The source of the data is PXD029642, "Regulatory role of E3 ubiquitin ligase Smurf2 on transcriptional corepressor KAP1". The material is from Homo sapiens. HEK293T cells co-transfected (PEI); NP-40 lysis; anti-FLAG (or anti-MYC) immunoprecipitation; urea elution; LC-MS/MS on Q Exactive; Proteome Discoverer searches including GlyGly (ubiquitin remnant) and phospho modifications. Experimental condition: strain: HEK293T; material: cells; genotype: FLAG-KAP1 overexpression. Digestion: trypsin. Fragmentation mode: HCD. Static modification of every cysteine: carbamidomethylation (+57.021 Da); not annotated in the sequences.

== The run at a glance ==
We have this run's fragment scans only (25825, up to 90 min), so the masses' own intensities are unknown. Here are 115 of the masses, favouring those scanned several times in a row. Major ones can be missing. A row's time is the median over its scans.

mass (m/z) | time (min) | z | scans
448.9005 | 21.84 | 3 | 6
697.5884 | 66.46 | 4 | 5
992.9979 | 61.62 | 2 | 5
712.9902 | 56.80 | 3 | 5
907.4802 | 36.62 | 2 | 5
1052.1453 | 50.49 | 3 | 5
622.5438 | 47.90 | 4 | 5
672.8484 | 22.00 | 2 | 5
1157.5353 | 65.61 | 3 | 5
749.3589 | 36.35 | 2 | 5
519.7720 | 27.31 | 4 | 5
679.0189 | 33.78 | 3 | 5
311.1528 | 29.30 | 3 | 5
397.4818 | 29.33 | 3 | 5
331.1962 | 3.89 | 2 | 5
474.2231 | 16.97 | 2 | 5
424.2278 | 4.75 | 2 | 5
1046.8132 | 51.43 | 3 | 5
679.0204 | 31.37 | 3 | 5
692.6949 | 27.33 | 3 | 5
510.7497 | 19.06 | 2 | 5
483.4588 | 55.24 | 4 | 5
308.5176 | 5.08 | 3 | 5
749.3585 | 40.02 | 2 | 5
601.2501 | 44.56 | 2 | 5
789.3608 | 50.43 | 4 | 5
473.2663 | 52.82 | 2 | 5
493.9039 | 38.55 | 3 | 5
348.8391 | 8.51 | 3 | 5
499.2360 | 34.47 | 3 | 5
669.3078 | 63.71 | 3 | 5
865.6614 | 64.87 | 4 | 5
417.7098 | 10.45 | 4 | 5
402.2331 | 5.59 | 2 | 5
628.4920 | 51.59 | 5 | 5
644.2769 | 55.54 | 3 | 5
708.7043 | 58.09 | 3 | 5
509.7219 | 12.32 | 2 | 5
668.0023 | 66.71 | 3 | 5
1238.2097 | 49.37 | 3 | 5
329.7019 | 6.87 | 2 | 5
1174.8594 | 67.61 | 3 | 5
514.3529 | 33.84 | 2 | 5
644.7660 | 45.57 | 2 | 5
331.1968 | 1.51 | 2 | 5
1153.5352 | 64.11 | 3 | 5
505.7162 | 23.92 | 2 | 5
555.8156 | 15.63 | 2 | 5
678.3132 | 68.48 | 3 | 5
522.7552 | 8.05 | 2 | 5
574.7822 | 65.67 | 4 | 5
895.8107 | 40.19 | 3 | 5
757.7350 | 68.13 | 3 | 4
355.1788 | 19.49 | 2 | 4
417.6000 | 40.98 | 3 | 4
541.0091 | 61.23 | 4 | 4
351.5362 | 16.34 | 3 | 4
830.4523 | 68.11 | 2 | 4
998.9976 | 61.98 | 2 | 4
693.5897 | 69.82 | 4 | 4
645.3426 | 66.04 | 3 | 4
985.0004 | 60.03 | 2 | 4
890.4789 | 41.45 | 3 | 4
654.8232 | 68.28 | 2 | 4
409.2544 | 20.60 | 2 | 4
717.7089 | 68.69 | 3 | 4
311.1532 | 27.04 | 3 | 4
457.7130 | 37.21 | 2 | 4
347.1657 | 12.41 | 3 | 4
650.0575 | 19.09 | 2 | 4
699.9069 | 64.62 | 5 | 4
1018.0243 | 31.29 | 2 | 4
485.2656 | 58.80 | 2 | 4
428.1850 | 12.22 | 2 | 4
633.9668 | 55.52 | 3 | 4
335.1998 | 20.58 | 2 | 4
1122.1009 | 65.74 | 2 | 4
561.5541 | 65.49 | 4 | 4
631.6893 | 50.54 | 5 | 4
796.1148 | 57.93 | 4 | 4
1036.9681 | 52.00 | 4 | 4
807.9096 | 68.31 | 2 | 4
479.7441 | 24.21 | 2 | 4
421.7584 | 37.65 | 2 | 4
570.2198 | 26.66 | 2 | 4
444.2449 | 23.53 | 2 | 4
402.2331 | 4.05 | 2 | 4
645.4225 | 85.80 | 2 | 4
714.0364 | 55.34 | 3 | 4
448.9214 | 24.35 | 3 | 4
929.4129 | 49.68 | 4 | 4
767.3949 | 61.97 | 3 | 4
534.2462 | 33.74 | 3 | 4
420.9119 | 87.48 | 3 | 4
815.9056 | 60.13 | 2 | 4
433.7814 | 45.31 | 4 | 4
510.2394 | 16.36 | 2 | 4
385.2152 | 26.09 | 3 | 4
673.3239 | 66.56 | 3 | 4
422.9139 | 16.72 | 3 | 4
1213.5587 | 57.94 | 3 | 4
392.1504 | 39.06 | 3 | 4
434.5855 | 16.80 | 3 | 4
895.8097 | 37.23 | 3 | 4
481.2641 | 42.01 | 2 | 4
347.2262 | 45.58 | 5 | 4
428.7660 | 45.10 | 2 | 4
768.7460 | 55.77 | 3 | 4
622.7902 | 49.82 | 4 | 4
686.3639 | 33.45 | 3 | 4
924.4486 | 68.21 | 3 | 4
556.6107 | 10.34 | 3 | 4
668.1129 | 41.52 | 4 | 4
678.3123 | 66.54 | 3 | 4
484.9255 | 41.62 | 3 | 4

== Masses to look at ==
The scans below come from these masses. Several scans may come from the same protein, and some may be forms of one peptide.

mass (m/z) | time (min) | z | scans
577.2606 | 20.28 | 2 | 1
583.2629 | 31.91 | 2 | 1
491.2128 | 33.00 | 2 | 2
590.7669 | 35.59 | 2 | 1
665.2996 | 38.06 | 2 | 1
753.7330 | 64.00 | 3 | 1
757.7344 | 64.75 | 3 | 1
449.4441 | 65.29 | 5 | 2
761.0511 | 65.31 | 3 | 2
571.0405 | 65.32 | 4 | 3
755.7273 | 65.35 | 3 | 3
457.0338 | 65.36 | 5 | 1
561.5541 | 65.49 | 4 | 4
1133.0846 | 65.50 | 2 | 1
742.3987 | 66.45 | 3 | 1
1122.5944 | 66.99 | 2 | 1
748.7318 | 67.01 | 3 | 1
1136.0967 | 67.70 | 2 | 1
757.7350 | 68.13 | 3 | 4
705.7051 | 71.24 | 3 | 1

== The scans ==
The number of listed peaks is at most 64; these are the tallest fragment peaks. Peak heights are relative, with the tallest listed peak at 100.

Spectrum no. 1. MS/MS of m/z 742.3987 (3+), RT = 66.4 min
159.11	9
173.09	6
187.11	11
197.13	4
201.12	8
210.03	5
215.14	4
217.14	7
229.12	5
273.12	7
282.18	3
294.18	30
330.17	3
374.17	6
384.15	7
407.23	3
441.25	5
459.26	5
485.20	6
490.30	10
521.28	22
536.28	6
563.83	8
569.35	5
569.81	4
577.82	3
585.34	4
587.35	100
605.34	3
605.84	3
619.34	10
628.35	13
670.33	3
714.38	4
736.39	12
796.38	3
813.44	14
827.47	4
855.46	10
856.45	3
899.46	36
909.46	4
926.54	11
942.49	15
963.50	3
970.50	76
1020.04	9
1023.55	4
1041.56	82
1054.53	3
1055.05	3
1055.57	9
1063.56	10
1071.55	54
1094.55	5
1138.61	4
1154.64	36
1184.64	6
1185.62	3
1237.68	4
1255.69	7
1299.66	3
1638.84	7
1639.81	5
Assignments:
y2 294.18
y3 2+ 197.13
y4 490.30
y5 587.35
y8 899.46
y9 970.50
y10 1071.55
y10 2+ 536.28
y11 1184.64
y12 1299.66
y17 2+ 963.50
y18 2+ 1020.04
y19 2+ 1063.56
b2 187.11
b5 585.34
b7 813.44
b7 2+ 407.23
b8 926.54
b9 1041.56
b9 2+ 521.28
b10 1154.64
b10 2+ 577.82
b11 1255.69
b11 2+ 628.35
b15 1638.84
y19-NH3 2+ 1055.05
b3-H2O 282.18
b9-H2O 1023.55
b11-H2O 1237.68
b11-H2O 2+ 619.34
a2 159.11
prec-H2O 3+ 736.39
internal TA 173.09
internal SL 201.12
internal LT 215.14
internal LD 229.12
internal SLE 330.17
internal AD[Dehydrated]SQ 384.15
Interpretation: VSLERLDLDLTAD[Dehydrated]SQPPVFK, tentative, 55%; alternatively VSLERLDLDLTADS[Dehydrated]QPPVFK, speculative, 30%
The doubt is over which residue is modified.

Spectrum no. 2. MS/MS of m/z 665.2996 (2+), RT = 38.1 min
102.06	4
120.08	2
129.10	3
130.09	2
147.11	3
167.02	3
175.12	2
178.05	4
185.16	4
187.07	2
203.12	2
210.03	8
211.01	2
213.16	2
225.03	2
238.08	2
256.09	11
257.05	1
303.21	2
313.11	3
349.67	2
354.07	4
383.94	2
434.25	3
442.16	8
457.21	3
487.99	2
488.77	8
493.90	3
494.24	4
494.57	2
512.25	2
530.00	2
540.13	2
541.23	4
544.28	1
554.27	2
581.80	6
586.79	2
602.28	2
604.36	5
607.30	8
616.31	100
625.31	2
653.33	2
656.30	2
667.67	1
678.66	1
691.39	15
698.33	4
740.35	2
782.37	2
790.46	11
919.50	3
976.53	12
Assignments:
y1 147.11
y2 303.21
y3 434.25
y5 604.36
y6 691.39
y7 790.46
y8 919.50
y9 976.53
y9 2+ 488.77
y11 2+ 581.80
b2 225.03
b3 354.07
b5 540.13
y1-H2O 129.10
y1-NH3 130.09
y10-H2O 2+ 544.28
b3-H3PO4 256.09
b4-H3PO4 313.11
b5-H3PO4 442.16
b6-H3PO4 541.23
prec-H3PO4 2+ 616.31
prec-H2O 2+ 656.30
internal GE 187.07
imm E 102.06
Interpretation: S[Phospho]GEGEVSGLMRK, firm, 98%

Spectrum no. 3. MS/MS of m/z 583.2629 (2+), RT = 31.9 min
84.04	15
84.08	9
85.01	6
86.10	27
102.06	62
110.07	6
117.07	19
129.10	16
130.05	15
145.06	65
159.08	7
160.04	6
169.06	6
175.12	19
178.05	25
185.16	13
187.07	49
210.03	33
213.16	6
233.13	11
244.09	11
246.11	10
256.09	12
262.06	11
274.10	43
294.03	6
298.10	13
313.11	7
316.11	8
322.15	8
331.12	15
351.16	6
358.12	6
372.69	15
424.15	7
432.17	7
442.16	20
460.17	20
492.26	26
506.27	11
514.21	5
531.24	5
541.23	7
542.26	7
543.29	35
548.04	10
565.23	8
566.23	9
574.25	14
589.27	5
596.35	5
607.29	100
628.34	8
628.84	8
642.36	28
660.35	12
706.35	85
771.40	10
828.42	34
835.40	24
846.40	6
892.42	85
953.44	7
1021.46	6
Assignments:
y1 175.12
y2 322.15
y4 492.26
y5 607.29
y6 706.35
y7 835.40
y8 892.42
y9 1021.46
b2 145.06
b3 274.10
b4 331.12
b5 460.17
y5-CH4SO 543.29
y6-CH4SO 642.36
y7-CH4SO 771.40
y8-CH4SO 828.42
y10-NH3 2+ 531.24
b3-H2O 256.09
b4-H2O 313.11
b5-H2O 442.16
b6-H2O 541.23
a2 117.07
a3 246.11
a5 432.17
prec-H2O 2+ 574.25
internal GE-CO 159.08
internal GE-H2O 169.06
internal GE 187.07
internal GEG 244.09
internal EGE-H2O 298.10
internal EGE 316.11
imm E-H2O 84.04
imm L/I 86.10
imm E 102.06
Interpretation: SGEGEVS[Formyl]GLM[Oxidation]R, good, 90%

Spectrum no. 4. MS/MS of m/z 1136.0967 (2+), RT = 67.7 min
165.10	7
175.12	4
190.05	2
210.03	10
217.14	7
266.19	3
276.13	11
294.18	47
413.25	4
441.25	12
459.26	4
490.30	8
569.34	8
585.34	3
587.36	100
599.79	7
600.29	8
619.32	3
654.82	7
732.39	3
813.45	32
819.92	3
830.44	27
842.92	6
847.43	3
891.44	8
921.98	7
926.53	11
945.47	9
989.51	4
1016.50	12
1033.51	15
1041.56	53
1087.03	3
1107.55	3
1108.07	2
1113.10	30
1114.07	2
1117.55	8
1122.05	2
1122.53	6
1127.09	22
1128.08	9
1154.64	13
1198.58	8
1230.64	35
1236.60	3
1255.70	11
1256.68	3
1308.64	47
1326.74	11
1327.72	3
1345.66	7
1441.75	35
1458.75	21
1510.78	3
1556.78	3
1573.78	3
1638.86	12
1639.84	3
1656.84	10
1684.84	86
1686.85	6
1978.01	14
Assignments:
y2 294.18
y4 490.30
y5 587.36
y7 830.44
y8 945.47
y9 1016.50
y10 1117.55
y11 1230.64
y12 1345.66
y13 1458.75
y14 1573.78
y15 1686.85
y16 2+ 921.98
b5 585.34
b7 813.45
b8 926.53
b9 1041.56
b10 1154.64
b12 1326.74
b13 1441.75
b14 1556.78
b15 1684.84
b15 2+ 842.92
b16 2+ 891.44
b18 1978.01
b18 2+ 989.51
a15 1656.84
prec-H2O 2+ 1127.09
internal PPVF 441.25
Interpretation: VSLERLDLDLTADS[Formyl]QPPVFK, good, 90%

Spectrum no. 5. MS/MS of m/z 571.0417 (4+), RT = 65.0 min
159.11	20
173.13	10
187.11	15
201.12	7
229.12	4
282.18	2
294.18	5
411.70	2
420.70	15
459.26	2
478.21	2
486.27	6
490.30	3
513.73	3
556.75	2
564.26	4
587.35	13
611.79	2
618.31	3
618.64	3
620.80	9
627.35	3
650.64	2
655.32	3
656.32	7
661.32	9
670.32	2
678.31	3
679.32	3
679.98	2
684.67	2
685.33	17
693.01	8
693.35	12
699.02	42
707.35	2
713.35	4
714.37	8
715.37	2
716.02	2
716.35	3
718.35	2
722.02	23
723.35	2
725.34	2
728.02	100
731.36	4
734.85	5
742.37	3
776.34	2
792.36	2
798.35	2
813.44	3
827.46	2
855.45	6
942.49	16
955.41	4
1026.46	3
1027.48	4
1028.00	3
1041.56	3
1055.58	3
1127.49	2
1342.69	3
Relative to scan 4, the neutral mass is about 9.96 Da heavier. Recurring here: scan 4's b7, b9, y2, y4 and y5. Shifted by that mass: that scan's y8 to 955.41, y9 to 1026.46, y10 to 1127.49.
Assignments:
y2 294.18
y4 490.30
y5 587.35
y8 955.41
y8 2+ 478.21
y9 1026.46
y9 2+ 513.73
y10 1127.49
y10 2+ 564.26
y11 2+ 620.80
y12 2+ 678.31
y13 2+ 734.85
y14 2+ 792.36
y16 3+ 618.31
y17 3+ 661.32
y18 3+ 699.02
y19 3+ 728.02
b2 187.11
b7 813.44
b9 1041.56
y11-H2O 2+ 611.79
b3-H2O 282.18
b13-H2O 2+ 731.36
a2 159.11
internal SL-CO 173.13
internal SL 201.12
internal LD 229.12
internal SLER 486.27
Interpretation: VSLERLDLDLTADSQPPVFK plus a potassium ion in place of a proton (+37.956 Da), site not determined, good, 90%

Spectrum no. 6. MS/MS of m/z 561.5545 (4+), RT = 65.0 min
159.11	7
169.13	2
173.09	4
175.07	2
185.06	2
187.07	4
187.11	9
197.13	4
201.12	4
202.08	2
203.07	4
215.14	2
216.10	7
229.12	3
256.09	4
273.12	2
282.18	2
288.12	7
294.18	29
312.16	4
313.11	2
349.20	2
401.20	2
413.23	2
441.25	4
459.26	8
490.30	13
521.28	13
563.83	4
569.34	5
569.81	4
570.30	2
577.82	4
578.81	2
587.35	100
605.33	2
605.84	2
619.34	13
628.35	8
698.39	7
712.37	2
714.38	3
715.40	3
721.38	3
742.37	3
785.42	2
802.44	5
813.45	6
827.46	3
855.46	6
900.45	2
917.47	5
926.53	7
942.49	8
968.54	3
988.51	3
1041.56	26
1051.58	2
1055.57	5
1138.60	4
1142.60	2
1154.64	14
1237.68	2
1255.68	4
Compared with scan 4, the neutral mass is about 27.99 Da lighter. Shared peaks include that scan's b7, b8, b9, b10, y2, y4 and y5. Shifted by that mass: that scan's y7 to 802.44, y8 to 917.47, y9 to 988.51.
Assignments:
y2 294.18
y3 2+ 197.13
y4 490.30
y5 587.35
y7 802.44
y8 917.47
y9 988.51
b2 187.11
b7 813.45
b8 926.53
b9 1041.56
b9 2+ 521.28
b10 1154.64
b10 2+ 577.82
b11 1255.68
b11 2+ 628.35
b13 2+ 721.38
y6-NH3 698.39
y7-NH3 785.42
y8-NH3 900.45
b3-H2O 282.18
b11-H2O 1237.68
b11-H2O 2+ 619.34
b13-H2O 2+ 712.37
a2 159.11
internal TA 173.09
internal DS-CO 175.07
internal DS-H2O 185.06
internal AD 187.07
internal SL 201.12
internal DS 203.07
internal LT 215.14
internal SQ 216.10
internal LD 229.12
internal TAD 288.12
internal DLTA 401.20
internal PPVF 441.25
Interpretation: VSLERLDLDLTADSQPPVFK, firm, 99%

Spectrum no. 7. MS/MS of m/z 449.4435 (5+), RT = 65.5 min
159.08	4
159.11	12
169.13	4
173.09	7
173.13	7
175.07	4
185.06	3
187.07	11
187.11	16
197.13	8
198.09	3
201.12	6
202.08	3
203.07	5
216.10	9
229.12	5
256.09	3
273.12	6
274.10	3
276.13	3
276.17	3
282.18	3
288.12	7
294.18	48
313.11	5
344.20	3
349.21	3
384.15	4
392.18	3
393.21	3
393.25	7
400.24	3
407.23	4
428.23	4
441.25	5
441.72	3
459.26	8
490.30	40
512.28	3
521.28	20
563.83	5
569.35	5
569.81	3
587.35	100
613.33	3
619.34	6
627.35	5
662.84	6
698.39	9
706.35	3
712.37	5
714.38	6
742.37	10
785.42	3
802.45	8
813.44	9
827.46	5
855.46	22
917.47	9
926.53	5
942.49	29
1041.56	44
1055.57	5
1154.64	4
Same neutral mass as scan 6, in a different charge state. Shared peaks include that scan's b9 2+, b10, y2, y3 2+, y4, y5, y7 and y8.
Assignments:
y2 294.18
y3 2+ 197.13
y4 490.30
y5 587.35
y7 802.45
y8 917.47
b2 187.11
b7 813.44
b7 2+ 407.23
b8 926.53
b9 1041.56
b9 2+ 521.28
b10 1154.64
y2-H2O 276.17
y6-NH3 698.39
y7-NH3 785.42
y7-NH3 2+ 393.21
b3-H2O 282.18
b9-H2O 2+ 512.28
b11-H2O 2+ 619.34
a2 159.11
internal AD-CO 159.08
internal TA 173.09
internal SL-CO 173.13
internal DS-CO 175.07
internal DS-H2O 185.06
internal AD 187.07
internal SQ-H2O 198.09
internal SL 201.12
internal DS 203.07
internal SQ 216.10
internal LD 229.12
internal ADS-H2O 256.09
internal ADS 274.10
internal TAD 288.12
internal PVF 344.20
internal PPVF 441.25
Interpretation: VSLERLDLDLTADSQPPVFK, firm, 99%

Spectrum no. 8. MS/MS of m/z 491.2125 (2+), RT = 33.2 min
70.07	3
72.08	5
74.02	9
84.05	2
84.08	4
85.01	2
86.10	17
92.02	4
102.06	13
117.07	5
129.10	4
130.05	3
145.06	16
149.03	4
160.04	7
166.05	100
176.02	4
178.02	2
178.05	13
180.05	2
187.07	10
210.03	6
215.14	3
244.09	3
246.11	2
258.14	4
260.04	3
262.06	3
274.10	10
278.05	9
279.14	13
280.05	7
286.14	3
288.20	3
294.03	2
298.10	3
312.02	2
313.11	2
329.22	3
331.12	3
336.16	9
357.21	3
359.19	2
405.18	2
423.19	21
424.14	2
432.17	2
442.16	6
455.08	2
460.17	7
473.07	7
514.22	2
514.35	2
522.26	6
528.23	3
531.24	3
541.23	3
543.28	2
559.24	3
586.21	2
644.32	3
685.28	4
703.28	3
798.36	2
Against scan 3, this peptide measures about 184.10 Da lighter. Recurring here: that scan's b2, b3, b4 and b5. Moved by the same mass: that scan's y5 to 423.19 (y4 here), y6 to 522.26 (y5 here).
Assignments:
y1 166.05
y2 279.14
y3 336.16
y4 423.19
y5 522.26
b2 145.06
b3 274.10
b4 331.12
b5 460.17
b6 559.24
b8 703.28
y2-CH4SO 215.14
y4-CH4SO 359.19
y4-H2O 405.18
b4-H2O 313.11
b5-H2O 442.16
b6-H2O 541.23
b8-H2O 685.28
b9-H2O 798.36
a2 117.07
a3 246.11
a5 432.17
a6 531.24
internal GE 187.07
internal GEG 244.09
internal SGL 258.14
internal GEV 286.14
internal VSGL 357.21
imm V 72.08
imm E-H2O 84.05
imm L/I 86.10
imm E 102.06
Interpretation: SGEGEVSGLM[Oxidation], firm, 99%

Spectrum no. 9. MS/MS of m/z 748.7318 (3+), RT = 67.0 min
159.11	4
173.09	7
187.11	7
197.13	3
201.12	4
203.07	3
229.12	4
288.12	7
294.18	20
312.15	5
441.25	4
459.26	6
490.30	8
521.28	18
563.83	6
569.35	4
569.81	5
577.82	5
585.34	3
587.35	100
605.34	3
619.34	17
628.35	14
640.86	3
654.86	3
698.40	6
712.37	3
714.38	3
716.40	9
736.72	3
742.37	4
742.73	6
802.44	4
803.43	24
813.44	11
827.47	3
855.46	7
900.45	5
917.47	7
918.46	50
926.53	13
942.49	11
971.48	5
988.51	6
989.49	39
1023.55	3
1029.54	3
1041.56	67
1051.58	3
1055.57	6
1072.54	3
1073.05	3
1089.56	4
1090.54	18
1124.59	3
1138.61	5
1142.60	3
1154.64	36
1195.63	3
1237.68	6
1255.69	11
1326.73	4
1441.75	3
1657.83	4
Relative to scan 6, this peptide measures about 0.98 Da heavier. Shared peaks include scan 6's b10, b10 2+, b11, b11 2+, y2, y3 2+, y4 and y5. Shifted by that mass: scan 6's y7 to 803.43, y8 to 918.46, y9 to 989.49.
Assignments:
y2 294.18
y3 2+ 197.13
y4 490.30
y5 587.35
y6 716.40
y7 803.43
y8 918.46
y9 989.49
y10 1090.54
y18 2+ 1029.54
y19 2+ 1073.05
b2 187.11
b5 585.34
b7 813.44
b8 926.53
b9 1041.56
b9 2+ 521.28
b10 1154.64
b10 2+ 577.82
b11 1255.69
b11 2+ 628.35
b12 1326.73
b13 1441.75
b15 1657.83
y8-H2O 900.45
y9-H2O 971.48
y10-H2O 1072.54
b9-H2O 1023.55
b11-H2O 1237.68
b11-H2O 2+ 619.34
b12-H2O 2+ 654.86
b13-H2O 2+ 712.37
b17-H2O 2+ 917.47
a2 159.11
prec-H2O 3+ 742.73
internal TA 173.09
internal SL 201.12
internal DS 203.07
internal LD 229.12
internal TAD 288.12
internal PPVF 441.25
Interpretation: VSLERLDLDLTADSQ[Deamidated]PPVFK, firm, 99%

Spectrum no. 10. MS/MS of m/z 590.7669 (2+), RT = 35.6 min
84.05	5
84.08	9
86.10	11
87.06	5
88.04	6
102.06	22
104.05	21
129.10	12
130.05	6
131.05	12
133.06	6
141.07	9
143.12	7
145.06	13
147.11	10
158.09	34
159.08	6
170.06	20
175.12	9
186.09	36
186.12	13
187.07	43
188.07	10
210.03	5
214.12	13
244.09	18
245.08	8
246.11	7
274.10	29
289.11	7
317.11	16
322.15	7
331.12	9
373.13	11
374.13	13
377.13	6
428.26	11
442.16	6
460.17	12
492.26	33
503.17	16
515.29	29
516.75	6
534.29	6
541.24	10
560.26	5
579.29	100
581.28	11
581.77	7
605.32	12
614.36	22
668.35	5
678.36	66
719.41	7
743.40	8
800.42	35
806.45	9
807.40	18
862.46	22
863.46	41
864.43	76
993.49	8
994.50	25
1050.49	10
Compared with scan 3, this peptide measures about 15.01 Da heavier. The peaks in common include scan 3's y1, y2 and y4.
Assignments:
y1 175.12
y2 322.15
y4 492.26
y5 579.29
y6 678.36
y7 807.40
y8 864.43
y10 1050.49
b1 131.05
b2 188.07
b3 317.11
b4 374.13
b5 503.17
y1-NH3 158.09
y4-CH4SO 428.26
y5-CH4SO 515.29
y6-CH4SO 614.36
y7-CH4SO 743.40
y8-CH4SO 800.42
y10-H2O 2+ 516.75
b2-H2O 170.06
a3 289.11
prec-H2O 2+ 581.77
internal SG 145.06
internal GE-CO 159.08
internal GE 187.07
internal GEG 244.09
internal GEGE 373.13
imm E-H2O 84.05
imm L/I 86.10
imm E 102.06
imm M 104.05
Interpretation: [Carbamyl]-SGEGEVSGLM[Oxidation]R, good, 90%

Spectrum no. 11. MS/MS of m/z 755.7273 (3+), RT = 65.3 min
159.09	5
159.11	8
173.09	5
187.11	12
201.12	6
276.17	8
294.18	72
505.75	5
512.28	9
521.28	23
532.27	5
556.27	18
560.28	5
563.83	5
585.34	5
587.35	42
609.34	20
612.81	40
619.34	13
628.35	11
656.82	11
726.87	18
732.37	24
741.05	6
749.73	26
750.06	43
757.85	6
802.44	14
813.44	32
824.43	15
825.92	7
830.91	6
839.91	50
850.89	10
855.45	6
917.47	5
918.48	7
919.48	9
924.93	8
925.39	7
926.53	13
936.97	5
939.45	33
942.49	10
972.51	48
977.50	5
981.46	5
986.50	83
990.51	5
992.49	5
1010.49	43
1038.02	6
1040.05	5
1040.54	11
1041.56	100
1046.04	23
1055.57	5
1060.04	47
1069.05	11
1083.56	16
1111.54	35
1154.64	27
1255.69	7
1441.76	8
Against scan 6, this peptide measures about 21.97 Da heavier. The peaks in common include scan 6's b9, b9 2+, b10, b11, b11 2+, y2, y5 and y7. Shifted by that mass, divided by the ion's charge: that scan's b13 2+ to 732.37, y8 to 939.45, y9 to 1010.49.
Assignments:
y2 294.18
y5 587.35
y7 802.44
y8 939.45
y9 1010.49
y9 2+ 505.75
y10 1111.54
y10 2+ 556.27
y11 2+ 612.81
y13 2+ 726.87
y18 2+ 1040.05
y19 2+ 1083.56
b2 187.11
b5 585.34
b7 813.44
b8 926.53
b9 1041.56
b9 2+ 521.28
b10 1154.64
b11 1255.69
b11 2+ 628.35
b13 2+ 732.37
b15 2+ 839.91
b17 2+ 936.97
b18 2+ 986.50
b19 2+ 1060.04
y2-H2O 276.17
b9-H2O 2+ 512.28
b11-H2O 2+ 619.34
b15-H2O 2+ 830.91
b18-H2O 2+ 977.50
a2 159.11
prec-H2O 3+ 749.73
prec-NH3 3+ 750.06
internal TA 173.09
internal SL 201.12
Interpretation: VSLERLDLDLTADSQPPVFK, carrying a sodium ion in place of a proton (+21.982 Da) at an undetermined site, good, 90%

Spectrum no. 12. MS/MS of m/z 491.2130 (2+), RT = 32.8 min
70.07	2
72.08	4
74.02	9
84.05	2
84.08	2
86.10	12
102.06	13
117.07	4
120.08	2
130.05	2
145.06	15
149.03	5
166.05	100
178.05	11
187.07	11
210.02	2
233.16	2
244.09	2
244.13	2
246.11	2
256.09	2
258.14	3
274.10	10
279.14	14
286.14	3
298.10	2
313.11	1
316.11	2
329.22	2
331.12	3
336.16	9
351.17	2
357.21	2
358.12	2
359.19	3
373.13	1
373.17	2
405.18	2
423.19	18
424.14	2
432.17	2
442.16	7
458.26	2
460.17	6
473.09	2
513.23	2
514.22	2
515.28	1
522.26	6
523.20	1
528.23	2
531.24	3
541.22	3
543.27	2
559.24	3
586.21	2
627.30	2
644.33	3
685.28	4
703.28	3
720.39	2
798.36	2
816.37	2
Same precursor as scan 8 and at about the same time. Shared peaks include that scan's b5, b6, b8, y1, y2, y3, y4 and y5.
Assignments:
y1 166.05
y2 279.14
y3 336.16
y4 423.19
y5 522.26
b2 145.06
b3 274.10
b4 331.12
b5 460.17
b6 559.24
b8 703.28
b9 816.37
y4-CH4SO 359.19
y4-H2O 405.18
y5-CH4SO 458.26
y7-CH4SO 644.33
b3-H2O 256.09
b4-H2O 313.11
b5-H2O 442.16
b6-H2O 541.22
b8-H2O 685.28
b9-H2O 798.36
a2 117.07
a3 246.11
a5 432.17
a6 531.24
internal GE 187.07
internal GEG 244.09
internal VSG 244.13
internal SGL 258.14
internal GEV 286.14
internal EGE-H2O 298.10
internal EGE 316.11
internal VSGL 357.21
internal GEGE 373.13
internal GEVS 373.17
imm V 72.08
imm E-H2O 84.05
imm L/I 86.10
imm E 102.06
Interpretation: SGEGEVSGLM[Oxidation], firm, 99%

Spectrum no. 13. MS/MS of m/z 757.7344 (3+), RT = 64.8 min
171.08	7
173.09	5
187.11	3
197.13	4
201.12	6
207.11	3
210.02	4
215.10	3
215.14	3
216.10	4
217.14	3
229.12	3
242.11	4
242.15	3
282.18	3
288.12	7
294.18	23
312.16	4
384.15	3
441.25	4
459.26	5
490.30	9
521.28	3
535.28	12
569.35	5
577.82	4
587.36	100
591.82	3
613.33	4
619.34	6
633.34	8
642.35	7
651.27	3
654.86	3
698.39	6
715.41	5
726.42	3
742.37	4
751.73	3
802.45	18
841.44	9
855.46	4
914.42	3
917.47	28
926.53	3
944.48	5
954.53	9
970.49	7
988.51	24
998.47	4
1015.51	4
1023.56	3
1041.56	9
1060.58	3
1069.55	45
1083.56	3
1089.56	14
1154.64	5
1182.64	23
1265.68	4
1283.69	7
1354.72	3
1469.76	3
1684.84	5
Same neutral mass as scan 4, in a different charge state, but 3 min earlier. A modification may sit on another residue here, which would move the fragments between the two sites. Recurring here: that scan's b15, y2, y4 and y5.
Assignments:
y2 294.18
y3 2+ 197.13
y4 490.30
y5 587.36
y6 715.41
y7 802.45
y8 917.47
y9 988.51
y10 1089.56
b2 215.10
b5 613.33
b6 726.42
b7 841.44
b8 954.53
b9 1069.55
b9 2+ 535.28
b10 1182.64
b10 2+ 591.82
b11 1283.69
b11 2+ 642.35
b12 1354.72
b13 1469.76
b15 1684.84
y6-NH3 698.39
b11-H2O 1265.68
b11-H2O 2+ 633.34
a2 187.11
a8 926.53
a9 1041.56
a10 1154.64
prec-H2O 3+ 751.73
internal TA 173.09
internal S[Formyl]L-CO 201.12
internal LT 215.14
internal SQ 216.10
internal S[Formyl]L 229.12
internal TAD 288.12
Interpretation: VS[Formyl]LERLDLDLTADSQPPVFK, tentative, 60%; alternatively [Formyl]-VSLERLDLDLTADSQPPVFK, speculative, 15%; alternatively anything else, speculative, 25%
The doubt is over which residue is modified.

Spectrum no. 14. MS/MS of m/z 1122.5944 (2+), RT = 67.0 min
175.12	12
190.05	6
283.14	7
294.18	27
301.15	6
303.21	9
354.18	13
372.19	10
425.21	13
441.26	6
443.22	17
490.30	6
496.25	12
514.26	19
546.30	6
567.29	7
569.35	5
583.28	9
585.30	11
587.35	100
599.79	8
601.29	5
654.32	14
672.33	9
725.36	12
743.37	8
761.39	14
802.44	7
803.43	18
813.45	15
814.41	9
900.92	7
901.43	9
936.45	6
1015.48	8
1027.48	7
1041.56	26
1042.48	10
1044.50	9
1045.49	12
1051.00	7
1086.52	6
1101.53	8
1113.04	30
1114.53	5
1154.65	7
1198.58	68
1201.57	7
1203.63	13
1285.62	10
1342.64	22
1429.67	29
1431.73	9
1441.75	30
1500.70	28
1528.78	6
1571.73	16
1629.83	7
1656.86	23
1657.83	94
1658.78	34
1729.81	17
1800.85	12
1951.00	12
The same neutral mass as scan 9, in a different charge state and at about the same time. The peaks in common include that scan's b9, b10, b13, b15, y2, y4, y5 and y7.
Assignments:
y2 294.18
y4 490.30
y5 587.35
y7 803.43
y11 1203.63
y13 1431.73
b7 813.45
b9 1041.56
b10 1154.65
b13 1441.75
b14 1528.78
b15 1657.83
b18 1951.00
y8-NH3 901.43
a15 1629.83
internal ERLD 514.26
Interpretation: VSLERLDLDLTADSQ[Deamidated]PPVFK, good, 90%

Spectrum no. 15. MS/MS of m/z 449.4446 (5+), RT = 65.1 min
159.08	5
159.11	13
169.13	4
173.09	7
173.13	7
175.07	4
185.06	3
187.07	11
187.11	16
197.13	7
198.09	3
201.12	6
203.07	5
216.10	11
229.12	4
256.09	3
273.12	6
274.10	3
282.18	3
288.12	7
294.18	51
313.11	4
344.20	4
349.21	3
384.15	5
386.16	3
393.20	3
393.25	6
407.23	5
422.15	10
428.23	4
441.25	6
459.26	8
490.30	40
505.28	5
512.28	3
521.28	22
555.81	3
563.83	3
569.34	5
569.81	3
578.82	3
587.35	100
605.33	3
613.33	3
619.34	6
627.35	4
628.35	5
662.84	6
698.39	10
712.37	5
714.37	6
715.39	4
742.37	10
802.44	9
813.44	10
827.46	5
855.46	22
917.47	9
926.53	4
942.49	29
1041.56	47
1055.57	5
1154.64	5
Same neutral mass as scan 6, at another charge and at about the same time. The peaks in common include scan 6's b10, b11 2+, y2, y3 2+, y4, y5, y7 and y8.
Assignments:
y2 294.18
y3 2+ 197.13
y4 490.30
y5 587.35
y7 802.44
y8 917.47
b2 187.11
b7 813.44
b7 2+ 407.23
b8 926.53
b9 1041.56
b9 2+ 521.28
b10 1154.64
b11 2+ 628.35
y6-NH3 698.39
b3-H2O 282.18
b9-H2O 2+ 512.28
b11-H2O 2+ 619.34
b13-H2O 2+ 712.37
a2 159.11
internal AD-CO 159.08
internal TA 173.09
internal SL-CO 173.13
internal DS-CO 175.07
internal DS-H2O 185.06
internal AD 187.07
internal SQ-H2O 198.09
internal SL 201.12
internal DS 203.07
internal SQ 216.10
internal LD 229.12
internal ADS-H2O 256.09
internal ADS 274.10
internal TAD 288.12
internal PVF 344.20
internal PPVF 441.25
Interpretation: VSLERLDLDLTADSQPPVFK, firm, 99%

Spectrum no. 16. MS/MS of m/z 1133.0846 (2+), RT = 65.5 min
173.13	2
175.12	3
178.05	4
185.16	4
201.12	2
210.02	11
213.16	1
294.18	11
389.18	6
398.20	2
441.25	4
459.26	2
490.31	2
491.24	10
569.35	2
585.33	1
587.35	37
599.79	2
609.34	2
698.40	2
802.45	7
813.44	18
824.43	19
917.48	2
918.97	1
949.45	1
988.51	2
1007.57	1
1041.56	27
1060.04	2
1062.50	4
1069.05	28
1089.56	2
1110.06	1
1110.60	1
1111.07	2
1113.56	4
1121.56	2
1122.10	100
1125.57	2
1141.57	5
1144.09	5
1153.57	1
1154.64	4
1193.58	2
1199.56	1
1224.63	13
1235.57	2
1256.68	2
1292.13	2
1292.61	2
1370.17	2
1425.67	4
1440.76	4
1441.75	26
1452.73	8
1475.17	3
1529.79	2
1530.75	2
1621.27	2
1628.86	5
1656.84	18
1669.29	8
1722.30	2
The same neutral mass and time as scan 11, whose b5, b7, b9, b10, b19 2+, y2, y5 and y7 recur. So this is probably the same peptide, though this scan can't settle it alone.
Assignments: no ion series assigned
Interpretation: none found

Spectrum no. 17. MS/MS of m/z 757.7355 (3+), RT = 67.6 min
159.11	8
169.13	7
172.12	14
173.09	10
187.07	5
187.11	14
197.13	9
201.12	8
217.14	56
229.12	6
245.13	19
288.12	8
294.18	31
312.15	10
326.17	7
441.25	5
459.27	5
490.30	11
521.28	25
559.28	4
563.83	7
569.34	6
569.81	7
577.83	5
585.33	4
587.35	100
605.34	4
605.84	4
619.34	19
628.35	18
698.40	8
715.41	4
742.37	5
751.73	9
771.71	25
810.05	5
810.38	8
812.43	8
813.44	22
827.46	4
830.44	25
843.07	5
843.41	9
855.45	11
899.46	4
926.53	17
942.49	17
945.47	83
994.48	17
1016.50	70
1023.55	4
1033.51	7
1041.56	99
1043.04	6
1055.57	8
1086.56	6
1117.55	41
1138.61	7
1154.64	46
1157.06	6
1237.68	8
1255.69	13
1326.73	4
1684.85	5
The same neutral mass as scan 4, in a different charge state and at about the same time. Recurring here: that scan's b15, y2, y4, y5, y7, y8, y9 and y10.
Assignments:
y2 294.18
y3 2+ 197.13
y4 490.30
y5 587.35
y6 715.41
y7 830.44
y8 945.47
y9 1016.50
y10 1117.55
y10 2+ 559.28
y18 2+ 1043.04
y19 2+ 1086.56
b2 187.11
b5 585.33
b7 813.44
b8 926.53
b9 1041.56
b9 2+ 521.28
b10 1154.64
b10 2+ 577.83
b11 1255.69
b11 2+ 628.35
b12 1326.73
b15 1684.85
y7-H2O 812.43
b9-H2O 1023.55
b11-H2O 1237.68
b11-H2O 2+ 619.34
a2 159.11
prec-H2O 3+ 751.73
internal TA 173.09
internal AD 187.07
internal SL 201.12
internal LD 229.12
internal TAD 288.12
internal PPVF 441.25
Interpretation: VSLERLDLDLTADS[Formyl]QPPVFK, good, 90%

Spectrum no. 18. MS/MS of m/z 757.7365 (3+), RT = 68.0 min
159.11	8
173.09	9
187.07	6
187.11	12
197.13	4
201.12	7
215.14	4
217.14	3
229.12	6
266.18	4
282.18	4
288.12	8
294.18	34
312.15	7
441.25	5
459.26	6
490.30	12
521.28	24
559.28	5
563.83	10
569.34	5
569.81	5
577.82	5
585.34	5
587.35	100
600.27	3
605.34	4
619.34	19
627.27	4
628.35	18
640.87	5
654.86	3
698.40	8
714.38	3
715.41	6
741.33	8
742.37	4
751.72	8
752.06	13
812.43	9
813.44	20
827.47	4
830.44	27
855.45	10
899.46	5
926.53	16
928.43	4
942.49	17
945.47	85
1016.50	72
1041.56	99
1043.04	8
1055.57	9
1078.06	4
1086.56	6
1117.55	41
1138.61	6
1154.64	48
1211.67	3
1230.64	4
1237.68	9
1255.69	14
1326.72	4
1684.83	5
The same precursor as scan 17 and at about the same time. Shared peaks include that scan's y6, y7, y8, y9, y10, y10 2+, y18 2+ and y19 2+.
Assignments:
y2 294.18
y3 2+ 197.13
y4 490.30
y5 587.35
y6 715.41
y7 830.44
y8 945.47
y9 1016.50
y10 1117.55
y10 2+ 559.28
y11 1230.64
y18 2+ 1043.04
y19 2+ 1086.56
b2 187.11
b5 585.34
b7 813.44
b8 926.53
b9 1041.56
b9 2+ 521.28
b10 1154.64
b10 2+ 577.82
b11 1255.69
b11 2+ 628.35
b12 1326.72
b15 1684.83
y7-H2O 812.43
y8-NH3 928.43
b3-H2O 282.18
b11-H2O 1237.68
b11-H2O 2+ 619.34
b12-H2O 2+ 654.86
a2 159.11
prec-H2O 3+ 751.72
prec-NH3 3+ 752.06
internal TA 173.09
internal AD 187.07
internal SL 201.12
internal LT 215.14
internal LD 229.12
internal TAD 288.12
internal PPVF 441.25
Interpretation: VSLERLDLDLTADS[Formyl]QPPVFK, good, 90%

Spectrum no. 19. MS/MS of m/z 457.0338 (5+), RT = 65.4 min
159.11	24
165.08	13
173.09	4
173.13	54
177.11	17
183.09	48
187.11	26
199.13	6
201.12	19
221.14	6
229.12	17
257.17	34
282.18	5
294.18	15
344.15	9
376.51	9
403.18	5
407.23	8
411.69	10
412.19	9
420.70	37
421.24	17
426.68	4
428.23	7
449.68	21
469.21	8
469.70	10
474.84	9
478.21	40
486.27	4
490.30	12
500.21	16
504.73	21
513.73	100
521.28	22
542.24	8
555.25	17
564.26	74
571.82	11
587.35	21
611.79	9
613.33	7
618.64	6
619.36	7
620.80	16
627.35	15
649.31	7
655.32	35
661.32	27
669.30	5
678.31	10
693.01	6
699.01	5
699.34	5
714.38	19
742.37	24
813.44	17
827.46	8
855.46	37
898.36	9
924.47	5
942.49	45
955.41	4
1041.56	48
Relative to scan 6, the neutral mass is about 37.94 Da heavier. Shared peaks include scan 6's b2, b7, b9, b9 2+, y2, y4 and y5. Moved by the same mass: scan 6's y8 to 955.41.
Assignments:
y2 294.18
y4 490.30
y5 587.35
y8 955.41
y8 2+ 478.21
y9 2+ 513.73
y10 2+ 564.26
y11 2+ 620.80
y12 2+ 678.31
y17 3+ 661.32
y18 3+ 699.01
b2 187.11
b7 813.44
b7 2+ 407.23
b9 1041.56
b9 2+ 521.28
y8-H2O 2+ 469.21
y8-NH3 2+ 469.70
y9-H2O 2+ 504.73
y10-H2O 2+ 555.25
y11-H2O 2+ 611.79
b3-H2O 282.18
a2 159.11
internal TA 173.09
internal SL-CO 173.13
internal SL 201.12
internal LD 229.12
internal DLD 344.15
internal SLER 486.27
Interpretation: VSLERLDLDLTADSQPPVFK plus a calcium ion in place of two protons (+37.947 Da), site not determined, good, 90%

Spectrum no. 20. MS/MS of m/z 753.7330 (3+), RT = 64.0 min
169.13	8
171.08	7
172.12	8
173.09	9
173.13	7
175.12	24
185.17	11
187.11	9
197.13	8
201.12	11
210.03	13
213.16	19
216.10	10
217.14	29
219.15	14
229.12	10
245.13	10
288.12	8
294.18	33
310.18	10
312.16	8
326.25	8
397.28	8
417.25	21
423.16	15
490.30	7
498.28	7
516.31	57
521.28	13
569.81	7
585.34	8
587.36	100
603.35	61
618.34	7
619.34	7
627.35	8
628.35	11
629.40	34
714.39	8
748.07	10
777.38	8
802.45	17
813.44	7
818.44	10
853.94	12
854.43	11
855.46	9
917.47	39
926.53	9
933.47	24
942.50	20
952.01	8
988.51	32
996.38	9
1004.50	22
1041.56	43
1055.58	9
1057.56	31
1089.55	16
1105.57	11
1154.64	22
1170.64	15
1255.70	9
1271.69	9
Against scan 6, this peptide measures about 15.99 Da heavier. Shared peaks include scan 6's b9, b9 2+, b10, b11, b11 2+, y2, y3 2+ and y4. Shifted by that mass: that scan's y5 to 603.35, y7 to 818.44, y8 to 933.47, y9 to 1004.50.
Assignments:
y2 294.18
y3 2+ 197.13
y4 490.30
y5 603.35
y7 818.44
y8 933.47
y9 1004.50
y10 1105.57
b2 187.11
b5 585.34
b7 813.44
b8 926.53
b9 1041.56
b9 2+ 521.28
b10 1154.64
b11 1255.70
b11 2+ 628.35
y6-NH3 714.39
b11-H2O 2+ 619.34
prec-NH3 3+ 748.07
internal TAD 288.12
internal P[Oxidation]PV 310.18
Interpretation: VSLERLDLDLTADSQP[Oxidation]PVFK, fair, 70%; alternatively anything else, speculative, 30%

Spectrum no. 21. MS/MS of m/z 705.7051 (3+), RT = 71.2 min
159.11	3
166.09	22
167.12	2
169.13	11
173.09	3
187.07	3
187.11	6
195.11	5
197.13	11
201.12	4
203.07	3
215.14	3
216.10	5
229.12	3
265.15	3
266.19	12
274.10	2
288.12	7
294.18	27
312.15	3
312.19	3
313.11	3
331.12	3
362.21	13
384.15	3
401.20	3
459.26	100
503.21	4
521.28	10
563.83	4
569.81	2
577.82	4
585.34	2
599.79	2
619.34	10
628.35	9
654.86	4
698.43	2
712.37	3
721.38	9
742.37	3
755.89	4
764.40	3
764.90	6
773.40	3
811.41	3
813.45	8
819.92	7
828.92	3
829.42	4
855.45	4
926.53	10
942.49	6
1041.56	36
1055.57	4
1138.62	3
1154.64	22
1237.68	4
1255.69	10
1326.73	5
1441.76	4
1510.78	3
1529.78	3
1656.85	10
Compared with scan 7, this peptide measures about 128.09 Da lighter. Recurring here: scan 7's b2, b7, b8, b9, b9 2+ and b10. Shifted by that mass: scan 7's y4 to 362.21 (y3 here), y5 to 459.26 (y4 here).
Assignments:
y1 166.09
y2 265.15
y3 362.21
y4 459.26
b2 187.11
b5 585.34
b6 698.43
b7 813.45
b8 926.53
b9 1041.56
b9 2+ 521.28
b10 1154.64
b10 2+ 577.82
b11 1255.69
b11 2+ 628.35
b12 1326.73
b13 1441.76
b13 2+ 721.38
b14 2+ 764.90
b15 1656.85
b15 2+ 828.92
b11-H2O 1237.68
b11-H2O 2+ 619.34
b12-H2O 2+ 654.86
b13-H2O 2+ 712.37
b14-H2O 1510.78
b14-H2O 2+ 755.89
b15-H2O 2+ 819.92
a2 159.11
internal PP-CO 167.12
internal PV-CO 169.13
internal TA 173.09
internal AD 187.07
internal PP 195.11
internal PV 197.13
internal SL 201.12
internal DS 203.07
internal LT 215.14
internal SQ 216.10
internal LD 229.12
internal ADS 274.10
internal TAD 288.12
internal PPV 294.18
internal DSQ-H2O 313.11
internal DSQ 331.12
internal DLTA 401.20
b15 2+ M+1 829.42
Interpretation: VSLERLDLDLTADSQPPVF, firm, 99%

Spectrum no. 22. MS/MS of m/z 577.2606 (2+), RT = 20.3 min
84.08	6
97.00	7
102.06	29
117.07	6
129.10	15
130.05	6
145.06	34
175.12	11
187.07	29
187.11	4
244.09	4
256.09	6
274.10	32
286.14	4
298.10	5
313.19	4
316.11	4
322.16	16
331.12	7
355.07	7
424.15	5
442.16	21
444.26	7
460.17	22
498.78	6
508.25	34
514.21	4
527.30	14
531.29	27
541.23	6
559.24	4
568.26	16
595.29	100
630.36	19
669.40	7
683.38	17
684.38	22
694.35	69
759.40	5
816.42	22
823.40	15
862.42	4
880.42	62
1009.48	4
Compared with scan 3, this peptide measures about 12.00 Da lighter. Recurring here: that scan's b2, b3, b4, b5 and y1. Moved by the same mass: that scan's y5 to 595.29, y6 to 694.35, y7 to 823.40, y8 to 880.42.
Assignments:
y1 175.12
y4 508.25
y5 595.29
y6 694.35
y7 823.40
y8 880.42
b2 145.06
b3 274.10
b4 331.12
b5 460.17
b6 559.24
y8-H2O 862.42
b3-H2O 256.09
b5-H2O 442.16
b6-H2O 541.23
a2 117.07
prec-H2O 2+ 568.26
internal GE 187.07
internal VS 187.11
internal GEG 244.09
internal GEV 286.14
internal EGE-H2O 298.10
internal EGE 316.11
imm E 102.06
Interpretation: SGEGEVSGLM[Dioxidation]R, good, 85%; alternatively anything else, speculative, 15%

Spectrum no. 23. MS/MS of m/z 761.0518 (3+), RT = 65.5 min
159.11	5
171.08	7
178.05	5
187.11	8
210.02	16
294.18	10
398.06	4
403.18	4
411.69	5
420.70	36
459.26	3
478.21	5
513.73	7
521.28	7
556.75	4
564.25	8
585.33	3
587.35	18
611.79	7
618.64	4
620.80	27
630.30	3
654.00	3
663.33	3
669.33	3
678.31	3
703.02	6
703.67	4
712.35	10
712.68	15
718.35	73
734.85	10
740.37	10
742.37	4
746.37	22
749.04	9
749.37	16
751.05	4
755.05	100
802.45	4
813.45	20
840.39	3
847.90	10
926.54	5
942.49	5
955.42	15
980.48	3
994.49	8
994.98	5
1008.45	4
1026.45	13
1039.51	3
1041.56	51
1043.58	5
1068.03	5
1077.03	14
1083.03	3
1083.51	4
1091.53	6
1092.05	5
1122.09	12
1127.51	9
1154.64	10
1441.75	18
Same neutral mass as scan 19, in a different charge state and at about the same time. The peaks in common include scan 19's y2, y5, y8, y8 2+, y9 2+, y10 2+, y11 2+ and y12 2+.
Assignments:
y2 294.18
y5 587.35
y7 802.45
y8 955.42
y8 2+ 478.21
y9 1026.45
y9 2+ 513.73
y10 1127.51
y10 2+ 564.25
y11 2+ 620.80
y12 2+ 678.31
y13 2+ 734.85
y19 2+ 1091.53
b2 187.11
b5 585.33
b7 813.45
b9 1041.56
b9 2+ 521.28
b10 1154.64
b15 2+ 847.90
b19 2+ 1068.03
y9-H2O 1008.45
y11-H2O 2+ 611.79
y15-NH3 2+ 840.39
y18-NH3 2+ 1039.51
y19-NH3 2+ 1083.03
a2 159.11
prec-H2O 3+ 755.05
Interpretation: VSLERLDLDLTADSQPPVFK with a calcium ion in place of two protons (+37.947 Da); the site is not settled, good, 90%

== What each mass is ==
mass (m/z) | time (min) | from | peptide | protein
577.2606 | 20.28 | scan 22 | SGEGEVSGLM[Dioxidation]R | TRIM28
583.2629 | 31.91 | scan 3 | SGEGEVS[Formyl]GLM[Oxidation]R | TRIM28
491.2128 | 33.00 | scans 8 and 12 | SGEGEVSGLM[Oxidation] | TRIM28
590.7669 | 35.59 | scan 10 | [Carbamyl]-SGEGEVSGLM[Oxidation]R | TRIM28
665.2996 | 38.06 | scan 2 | S[Phospho]GEGEVSGLMRK | TRIM28
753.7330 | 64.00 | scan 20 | VSLERLDLDLTADSQP[Oxidation]PVFK (uncertain) | TRIM28, if the peptide is right
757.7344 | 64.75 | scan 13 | VS[Formyl]LERLDLDLTADSQPPVFK (uncertain) | TRIM28, if the peptide is right
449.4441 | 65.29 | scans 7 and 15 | VSLERLDLDLTADSQPPVFK | TRIM28
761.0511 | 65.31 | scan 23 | VSLERLDLDLTADSQPPVFK with a calcium ion in place of two protons (+37.947 Da); the site is not settled | TRIM28
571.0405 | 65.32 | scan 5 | VSLERLDLDLTADSQPPVFK and a potassium ion in place of a proton (+37.956 Da), position not fixed by the fragments | TRIM28
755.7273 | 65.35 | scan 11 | VSLERLDLDLTADSQPPVFK, carrying a sodium ion in place of a proton (+21.982 Da) at an undetermined site | TRIM28
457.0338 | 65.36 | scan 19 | VSLERLDLDLTADSQPPVFK + a calcium ion in place of two protons (+37.947 Da) (site open) | TRIM28
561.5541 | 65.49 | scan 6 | VSLERLDLDLTADSQPPVFK | TRIM28
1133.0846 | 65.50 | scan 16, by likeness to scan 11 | VSLERLDLDLTADSQPPVFK + a sodium ion in place of a proton (+21.982 Da) (site open) | TRIM28
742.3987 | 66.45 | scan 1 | VSLERLDLDLTAD[Dehydrated]SQPPVFK (site uncertain) | TRIM28
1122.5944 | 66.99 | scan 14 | VSLERLDLDLTADSQ[Deamidated]PPVFK | TRIM28
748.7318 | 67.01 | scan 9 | VSLERLDLDLTADSQ[Deamidated]PPVFK | TRIM28
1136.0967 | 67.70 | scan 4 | VSLERLDLDLTADS[Formyl]QPPVFK | TRIM28
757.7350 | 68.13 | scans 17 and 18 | VSLERLDLDLTADS[Formyl]QPPVFK | TRIM28
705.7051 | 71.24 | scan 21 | VSLERLDLDLTADSQPPVF | TRIM28

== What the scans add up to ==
- Scans 1, 2, 3, 4, 5, 6, 7, 8, 9, 10, 11, 12, 14, 15, 17, 18, 19, 21, 22 and 23: 5 peptides of Transcription intermediary factor 1-beta (TRIM28, Q13263). These scans cover residues 473-484 and 488-507 of its 835 residues. Scans 13 and 20 may belong here too.